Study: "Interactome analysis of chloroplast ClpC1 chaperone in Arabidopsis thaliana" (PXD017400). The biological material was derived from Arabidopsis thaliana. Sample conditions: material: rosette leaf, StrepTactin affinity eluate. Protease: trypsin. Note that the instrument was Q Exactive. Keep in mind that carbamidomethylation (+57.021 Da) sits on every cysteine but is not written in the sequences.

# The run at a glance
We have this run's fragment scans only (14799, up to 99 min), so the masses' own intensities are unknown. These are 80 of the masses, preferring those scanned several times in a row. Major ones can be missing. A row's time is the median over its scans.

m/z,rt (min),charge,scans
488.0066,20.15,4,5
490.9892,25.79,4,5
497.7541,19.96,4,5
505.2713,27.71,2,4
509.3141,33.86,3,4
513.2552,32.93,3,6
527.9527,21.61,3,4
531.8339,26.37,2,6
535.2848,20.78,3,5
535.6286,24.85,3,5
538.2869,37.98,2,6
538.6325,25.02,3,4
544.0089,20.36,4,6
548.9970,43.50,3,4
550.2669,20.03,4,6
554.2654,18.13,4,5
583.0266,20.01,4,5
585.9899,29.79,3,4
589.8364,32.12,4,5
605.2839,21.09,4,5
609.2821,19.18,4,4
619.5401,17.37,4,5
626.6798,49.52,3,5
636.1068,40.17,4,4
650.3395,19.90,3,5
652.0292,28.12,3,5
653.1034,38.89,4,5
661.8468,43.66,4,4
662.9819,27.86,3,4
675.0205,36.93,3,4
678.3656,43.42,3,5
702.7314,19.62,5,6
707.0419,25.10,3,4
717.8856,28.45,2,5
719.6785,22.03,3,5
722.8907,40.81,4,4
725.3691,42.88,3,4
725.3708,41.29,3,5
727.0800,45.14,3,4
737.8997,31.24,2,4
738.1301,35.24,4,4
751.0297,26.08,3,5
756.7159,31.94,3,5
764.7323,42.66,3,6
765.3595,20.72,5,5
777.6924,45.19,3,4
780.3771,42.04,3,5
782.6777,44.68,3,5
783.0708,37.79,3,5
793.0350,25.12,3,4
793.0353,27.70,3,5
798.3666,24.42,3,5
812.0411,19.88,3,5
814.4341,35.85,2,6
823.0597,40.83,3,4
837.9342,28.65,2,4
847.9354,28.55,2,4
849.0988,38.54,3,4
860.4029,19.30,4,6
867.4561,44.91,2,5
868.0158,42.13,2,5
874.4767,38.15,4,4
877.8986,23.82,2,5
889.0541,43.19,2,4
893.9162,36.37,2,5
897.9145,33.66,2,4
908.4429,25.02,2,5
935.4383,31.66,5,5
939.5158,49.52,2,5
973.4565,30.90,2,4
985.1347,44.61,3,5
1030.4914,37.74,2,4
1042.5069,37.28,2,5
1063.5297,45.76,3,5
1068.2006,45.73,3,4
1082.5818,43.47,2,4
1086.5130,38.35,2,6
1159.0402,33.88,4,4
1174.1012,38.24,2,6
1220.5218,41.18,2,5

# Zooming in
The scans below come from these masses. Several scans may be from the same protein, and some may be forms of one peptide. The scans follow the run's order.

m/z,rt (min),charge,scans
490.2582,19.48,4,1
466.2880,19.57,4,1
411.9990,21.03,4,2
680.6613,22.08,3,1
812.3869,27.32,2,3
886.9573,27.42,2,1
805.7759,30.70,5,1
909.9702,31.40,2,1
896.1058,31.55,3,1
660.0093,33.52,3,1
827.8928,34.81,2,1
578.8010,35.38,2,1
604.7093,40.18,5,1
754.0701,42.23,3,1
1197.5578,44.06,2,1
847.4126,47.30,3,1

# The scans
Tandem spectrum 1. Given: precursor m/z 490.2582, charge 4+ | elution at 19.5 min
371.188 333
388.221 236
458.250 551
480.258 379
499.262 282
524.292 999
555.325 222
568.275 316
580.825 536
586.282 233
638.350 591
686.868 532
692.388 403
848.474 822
Peptide call: IEQQSPDIAQGVHGHLTK, probability 0.90
From: S-adenosylmethionine synthase 4 (METK4, Q9LUT2) (or a close relative)
Fragment annotation:
* 524.292 = y10++
* 848.474 = y8+
* 638.350 = y12++
* 458.250 = y13+++
* 580.825 = y11++
* 686.868 = y13++
* 692.388 = y6+
* 480.258 = y9-NH3++
* 371.188 = b3+
* 568.275 = b5-H2O+
* 586.282 = b5+
* 555.325 = y5+

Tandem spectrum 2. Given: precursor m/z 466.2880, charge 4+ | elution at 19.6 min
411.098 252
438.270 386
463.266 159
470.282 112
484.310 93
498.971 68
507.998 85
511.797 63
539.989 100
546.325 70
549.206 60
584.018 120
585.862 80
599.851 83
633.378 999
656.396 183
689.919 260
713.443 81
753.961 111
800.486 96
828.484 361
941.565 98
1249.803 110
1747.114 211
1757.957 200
Peptide call: LLEKIPSKRPYVPPPK, probability 0.90
From: Protein TIC 62, chloroplastic (TIC62, Q8H0U5)
Fragment annotation:
* 633.378 = y11++
* 438.270 = y4+
* 689.919 = y12++
* 753.961 = y13++
* 484.310 = b4+

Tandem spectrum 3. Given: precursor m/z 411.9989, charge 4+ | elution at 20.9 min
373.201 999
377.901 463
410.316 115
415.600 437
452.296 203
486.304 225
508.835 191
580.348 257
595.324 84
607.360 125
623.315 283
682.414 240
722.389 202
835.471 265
Peptide call: DLKEHVIKPVIPEK, probability 0.90
From: S-adenosylmethionine synthase 4 (METK4, Q9LUT2) (or a close relative)
Fragment annotation:
* 623.315 = b5+
* 835.471 = b7+
* 580.348 = b10++
* 682.414 = y6+
* 722.389 = b6+
* 595.324 = a5+

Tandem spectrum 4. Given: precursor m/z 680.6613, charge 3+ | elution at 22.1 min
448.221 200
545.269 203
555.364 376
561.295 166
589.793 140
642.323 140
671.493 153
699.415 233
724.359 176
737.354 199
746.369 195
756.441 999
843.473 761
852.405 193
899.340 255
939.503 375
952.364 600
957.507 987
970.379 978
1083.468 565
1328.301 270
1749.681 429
Peptide call: EAHEEDSTAINSGGSLVAPR, probability 0.90
From: Probable receptor-like protein kinase At2g23200 (At2g23200, O22187)
Fragment annotation:
* 756.441 = y8+
* 957.507 = y10+
* 970.379 = b9+
* 843.473 = y9+
* 952.364 = b9-H2O+
* 1083.468 = b10+
* 555.364 = y5+
* 939.503 = y10-H2O+
* 899.340 = b8+
* 699.415 = y7+

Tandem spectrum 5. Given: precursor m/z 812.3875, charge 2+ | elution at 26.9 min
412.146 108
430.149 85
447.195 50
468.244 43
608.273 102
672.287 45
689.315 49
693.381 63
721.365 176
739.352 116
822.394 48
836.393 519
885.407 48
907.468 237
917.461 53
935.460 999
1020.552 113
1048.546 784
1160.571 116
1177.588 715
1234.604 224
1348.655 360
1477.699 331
Peptide call: not identified

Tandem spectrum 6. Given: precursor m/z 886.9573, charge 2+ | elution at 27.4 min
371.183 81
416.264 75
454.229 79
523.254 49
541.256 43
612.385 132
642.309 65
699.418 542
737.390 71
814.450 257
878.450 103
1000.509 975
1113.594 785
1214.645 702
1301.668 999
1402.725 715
Peptide call: LGEATSTLDADSPVIQR, probability 0.99
From: tRNA pseudouridine(55) synthase (F18O22_250, Q9LY83)
Fragment annotation:
* 1301.668 = y12+
* 1000.509 = y9+
* 1113.594 = y10+
* 1402.725 = y13+
* 1214.645 = y11+
* 699.418 = y6+
* 814.450 = y7+
* 612.385 = y5+
* 878.450 = p-NH3++
* 454.229 = b5-H2O+
* 416.264 = y3+
* 737.390 = y14++
* 642.309 = b7-H2O+

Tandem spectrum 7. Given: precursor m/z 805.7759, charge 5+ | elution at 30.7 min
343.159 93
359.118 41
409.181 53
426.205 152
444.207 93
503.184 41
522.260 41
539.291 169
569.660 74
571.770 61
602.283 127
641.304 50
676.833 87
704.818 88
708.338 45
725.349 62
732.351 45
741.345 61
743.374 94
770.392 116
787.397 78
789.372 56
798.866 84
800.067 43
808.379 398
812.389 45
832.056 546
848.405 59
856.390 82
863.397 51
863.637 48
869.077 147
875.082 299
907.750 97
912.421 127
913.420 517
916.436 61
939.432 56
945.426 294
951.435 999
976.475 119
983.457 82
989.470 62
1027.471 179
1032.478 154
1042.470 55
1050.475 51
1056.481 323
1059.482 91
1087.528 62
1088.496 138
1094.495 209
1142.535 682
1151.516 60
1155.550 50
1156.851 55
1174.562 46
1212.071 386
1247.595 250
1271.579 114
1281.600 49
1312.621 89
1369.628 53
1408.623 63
Peptide call: DNLTLWNSDINDEAGGDEIKEASKHEPEEGKPAETGQ selected as M+1, probability 0.95
From: 14-3-3-like protein GF14 nu (GRF7, Q96300)
Fragment annotation:
* 951.435 = y27+++
* 1142.535 = y11+
* 832.056 = y24+++
* 913.420 = y26+++
* 808.379 = y23+++
* 1212.071 = y23++
* 1056.481 = y30+++
* 875.082 = y25+++
* 1247.595 = y24++
* 1094.495 = y31+++
* 1027.471 = y29+++
* 539.291 = b5-H2O+
* 426.205 = b4-H2O+
* 912.421 = y17++
* 602.283 = y6+
* 976.475 = y18++
* 1271.579 = y12+
* 743.374 = b6+
* 444.207 = b4+
* 343.159 = b3+
* 1059.482 = b9+
* 704.818 = y13++
* 787.397 = y8+
* 1408.623 = y13+
* 916.436 = y9+
* 571.770 = y11++
* 789.372 = y22+++
* 1369.628 = y26++
* 1155.550 = b10-NH3+
* 1174.562 = y22-H2O++
* 812.389 = y15++
* 359.118 = NDE internal

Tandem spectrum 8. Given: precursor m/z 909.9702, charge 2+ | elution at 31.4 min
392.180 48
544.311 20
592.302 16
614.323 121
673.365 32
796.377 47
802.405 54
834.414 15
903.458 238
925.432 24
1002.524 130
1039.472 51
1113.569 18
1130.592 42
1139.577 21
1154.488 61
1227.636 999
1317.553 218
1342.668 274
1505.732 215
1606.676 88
Peptide call: LSIYDPQVTEEQIQR, probability 0.50; or ISIYDPQVTEEQIQR, probability 0.50
From: UDP-glucose 6-dehydrogenase 4 (UGD4, Q9FM01) (or a close relative)
Fragment annotation (first sequence):
* 1227.636 = y10+
* 1342.668 = y11+
* 903.458 = y7+
* 1505.732 = y12+
* 1002.524 = y8+
* 614.323 = y10++
* 802.405 = y6+
* 392.180 = IYD internal
* 1130.592 = y9+
* 673.365 = y5+
* 1113.569 = y9-NH3+
* 592.302 = b5+

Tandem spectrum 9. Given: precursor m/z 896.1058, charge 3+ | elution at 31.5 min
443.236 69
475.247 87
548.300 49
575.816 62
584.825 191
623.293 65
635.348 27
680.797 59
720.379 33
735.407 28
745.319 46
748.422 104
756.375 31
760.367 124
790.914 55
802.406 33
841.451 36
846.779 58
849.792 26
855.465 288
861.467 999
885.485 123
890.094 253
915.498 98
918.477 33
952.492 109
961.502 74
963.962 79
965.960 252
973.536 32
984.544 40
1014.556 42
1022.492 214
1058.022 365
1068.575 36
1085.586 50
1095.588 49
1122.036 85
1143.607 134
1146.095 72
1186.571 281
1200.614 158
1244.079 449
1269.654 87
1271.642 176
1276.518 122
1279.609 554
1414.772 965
Peptide call: KADEQALSQLLEDRDVDAVDENGR, probability 0.90
From: Signal recognition particle 43 kDa protein, chloroplastic (CAO, O22265)
Fragment annotation:
* 1279.609 = y23++
* 1244.079 = y22++
* 1058.022 = y19++
* 1186.571 = y21++
* 890.094 = p-H2O+++
* 965.960 = y17++
* 1022.492 = y18++
* 760.367 = y7+
* 1122.036 = y20++
* 963.962 = b17++
* 623.293 = y11++
* 680.797 = y12++
* 790.914 = b14-NH3++
* 745.319 = y13++
* 756.375 = b7+

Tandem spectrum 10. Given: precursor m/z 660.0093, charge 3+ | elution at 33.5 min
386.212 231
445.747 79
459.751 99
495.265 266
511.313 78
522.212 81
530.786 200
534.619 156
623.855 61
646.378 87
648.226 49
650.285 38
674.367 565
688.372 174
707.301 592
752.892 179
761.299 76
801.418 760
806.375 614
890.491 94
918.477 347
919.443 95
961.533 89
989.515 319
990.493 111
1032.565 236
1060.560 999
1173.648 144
Peptide call: EFVPEESVPYVGEALRR selected as M+1, probability 0.90
From: Uroporphyrinogen decarboxylase 2, chloroplastic (HEME2, O22886)
Fragment annotation:
* 801.418 = y14++
* 752.892 = y13++
* 688.372 = y12++
* 623.855 = y11++

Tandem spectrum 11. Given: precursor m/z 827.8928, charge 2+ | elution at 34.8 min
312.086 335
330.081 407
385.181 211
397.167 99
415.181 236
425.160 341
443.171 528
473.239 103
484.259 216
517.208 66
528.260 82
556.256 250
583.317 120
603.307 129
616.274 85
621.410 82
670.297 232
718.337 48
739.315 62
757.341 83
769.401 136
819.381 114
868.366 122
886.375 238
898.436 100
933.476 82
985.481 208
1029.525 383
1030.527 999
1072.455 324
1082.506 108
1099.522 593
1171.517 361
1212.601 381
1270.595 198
Peptide call: no reliable match

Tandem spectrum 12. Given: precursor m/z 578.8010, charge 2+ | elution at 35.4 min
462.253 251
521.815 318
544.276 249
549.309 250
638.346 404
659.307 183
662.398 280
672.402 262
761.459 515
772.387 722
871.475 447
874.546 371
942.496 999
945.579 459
Peptide call: DVAVLDFSYK, probability 0.90
From: AP-2 complex subunit alpha-1 (ALPHA-ADR, Q8LPL6) (or a close relative)
Fragment annotation:
* 942.496 = y8+
* 772.387 = y6+
* 544.276 = y4+
* 659.307 = y5+

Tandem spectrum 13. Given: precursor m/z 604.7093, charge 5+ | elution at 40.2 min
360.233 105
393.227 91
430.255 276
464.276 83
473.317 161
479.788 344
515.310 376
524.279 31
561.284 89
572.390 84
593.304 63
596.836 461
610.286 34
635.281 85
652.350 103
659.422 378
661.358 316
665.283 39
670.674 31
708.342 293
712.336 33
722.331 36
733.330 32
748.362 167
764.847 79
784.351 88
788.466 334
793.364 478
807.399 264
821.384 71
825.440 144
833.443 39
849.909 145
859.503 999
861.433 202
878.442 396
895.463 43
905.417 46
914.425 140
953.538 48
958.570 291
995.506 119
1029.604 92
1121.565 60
Peptide call: GVHVAEDVAKDYEDGLEYAVAESVIGKR, probability 0.99
From: Signal recognition particle 43 kDa protein, chloroplastic (CAO, O22265)
Fragment annotation:
* 859.503 = y8+
* 793.364 = b15++
* 596.836 = y11++
* 878.442 = b9+
* 659.422 = y6+
* 515.310 = y10++
* 479.788 = y9++
* 788.466 = y7+
* 661.358 = y12++
* 708.342 = b7+
* 958.570 = y9+
* 430.255 = y8++
* 807.399 = b8+
* 473.317 = y4+
* 849.909 = b16++
* 914.425 = b17++
* 360.233 = y3+
* 652.350 = y12-H2O++
* 1029.604 = y10+
* 393.227 = b4+
* 561.284 = b11++
* 784.351 = b15-H2O++
* 572.390 = y5+
* 764.847 = b14++
* 593.304 = b6+
* 1121.565 = b11+
* 905.417 = b17-H2O++
Another precursor seems to contribute: ARYDEIIKEVSSYLK/3 at m/z 605.33, with b5+ 635.281, b6+ 748.362, y7+ 825.440, y8+ 953.538

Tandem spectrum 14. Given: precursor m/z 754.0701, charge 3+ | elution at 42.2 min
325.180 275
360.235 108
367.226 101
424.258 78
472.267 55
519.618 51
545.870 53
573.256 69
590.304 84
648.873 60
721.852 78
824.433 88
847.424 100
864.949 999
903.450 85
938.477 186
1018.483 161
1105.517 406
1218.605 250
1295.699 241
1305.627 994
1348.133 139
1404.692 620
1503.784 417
Peptide call: AISLFPQVVSLSDAIEDDGKR, probability 0.99
From: Damage-control phosphatase At2g17340 (At2g17340, Q949P3)
Fragment annotation:
* 864.949 = y16++
* 1305.627 = y12+
* 1404.692 = y13+
* 1503.784 = y14+
* 1105.517 = y10+
* 1218.605 = y11+
* 938.477 = y17++
* 1018.483 = y9+
* 360.235 = y3+
* 903.450 = y8+
* 424.258 = PQVV internal
* 573.256 = y5-NH3+

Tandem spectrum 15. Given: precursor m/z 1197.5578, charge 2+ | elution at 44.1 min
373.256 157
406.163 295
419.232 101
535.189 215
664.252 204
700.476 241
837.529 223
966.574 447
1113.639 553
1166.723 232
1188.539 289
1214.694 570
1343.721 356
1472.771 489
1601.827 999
Peptide call: (+42.01)-SFEEEEEEETFEHTLLVVR, probability 0.99
From: Uncharacterized protein At1g03900 (At1g03900, Q681Q7)
Fragment annotation:
* 1601.827 = y13+
* 1214.694 = y10+
* 1113.639 = y9+
* 1472.771 = y12+
* 966.574 = y8+
* 1343.721 = y11+
* 406.163 = b3+
* 1188.539 = p-H2O++
* 700.476 = y6+
* 837.529 = y7+
* 664.252 = b5+
* 373.256 = y3+

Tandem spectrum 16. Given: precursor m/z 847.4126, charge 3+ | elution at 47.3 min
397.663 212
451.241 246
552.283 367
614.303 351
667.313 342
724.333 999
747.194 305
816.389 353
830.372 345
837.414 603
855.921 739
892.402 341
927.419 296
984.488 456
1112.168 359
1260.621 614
Peptide call: LFEYGGYPPAANYLFLGDYVDR, probability 0.65; or LFEYGGFPPSANYLFLGDYVDR, probability 0.20
From: Serine/threonine-protein phosphatase PP1 isozyme 6 (TOPP6, P48486) (or a close relative), if the peptide is right
Fragment annotation (first sequence):
* 724.333 = y6+
* 855.921 = y15++
* 1260.621 = y10+
* 837.414 = y7+
* 984.488 = y8+
* 552.283 = y4+
* 830.372 = b7+
* 667.313 = b6+
* 927.419 = b8+

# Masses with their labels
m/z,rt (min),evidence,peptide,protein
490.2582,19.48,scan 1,IEQQSPDIAQGVHGHLTK,METK4 (or a close relative)
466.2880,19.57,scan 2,LLEKIPSKRPYVPPPK,TIC62
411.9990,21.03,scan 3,DLKEHVIKPVIPEK,METK4 (or a close relative)
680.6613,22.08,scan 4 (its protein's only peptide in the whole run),EAHEEDSTAINSGGSLVAPR,At2g23200 (rests on one peptide)
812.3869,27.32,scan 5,unassigned,-
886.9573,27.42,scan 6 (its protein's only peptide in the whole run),LGEATSTLDADSPVIQR,tRNA pseudouridine(55) synthase (Q9LY83) (rests on one peptide)
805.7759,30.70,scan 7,DNLTLWNSDINDEAGGDEIKEASKHEPEEGKPAETGQ selected as M+1,GRF7
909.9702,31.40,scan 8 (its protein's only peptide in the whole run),LSIYDPQVTEEQIQR (I or L uncertain),UGD4 (or a close relative) (rests on one peptide)
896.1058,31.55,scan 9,KADEQALSQLLEDRDVDAVDENGR,CAO
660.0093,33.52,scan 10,EFVPEESVPYVGEALRR selected as M+1,HEME2
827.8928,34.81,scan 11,unassigned,-
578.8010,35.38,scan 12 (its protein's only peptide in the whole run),DVAVLDFSYK,ALPHA-ADR (or a close relative) (rests on one peptide)
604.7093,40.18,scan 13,GVHVAEDVAKDYEDGLEYAVAESVIGKR,CAO
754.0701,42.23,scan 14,AISLFPQVVSLSDAIEDDGKR,At2g17340
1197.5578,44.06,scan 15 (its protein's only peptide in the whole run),(+42.01)-SFEEEEEEETFEHTLLVVR,At1g03900 (rests on one peptide)
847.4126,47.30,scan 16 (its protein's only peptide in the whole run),LFEYGGYPPAANYLFLGDYVDR (uncertain),"TOPP6 (or a close relative), if the peptide is right (rests on one peptide)"

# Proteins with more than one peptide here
- Scans 1 and 3: 2 peptides of S-adenosylmethionine synthase 4 (METK4, Q9LUT2). These scans cover residues 96-113 and 209-222 of its 393 residues. Each could also come from a close relative.
- Scans 9 and 13: 2 peptides of Signal recognition particle 43 kDa protein, chloroplastic (CAO, O22265). These scans cover residues 138-161 and 302-329 of its 373 residues.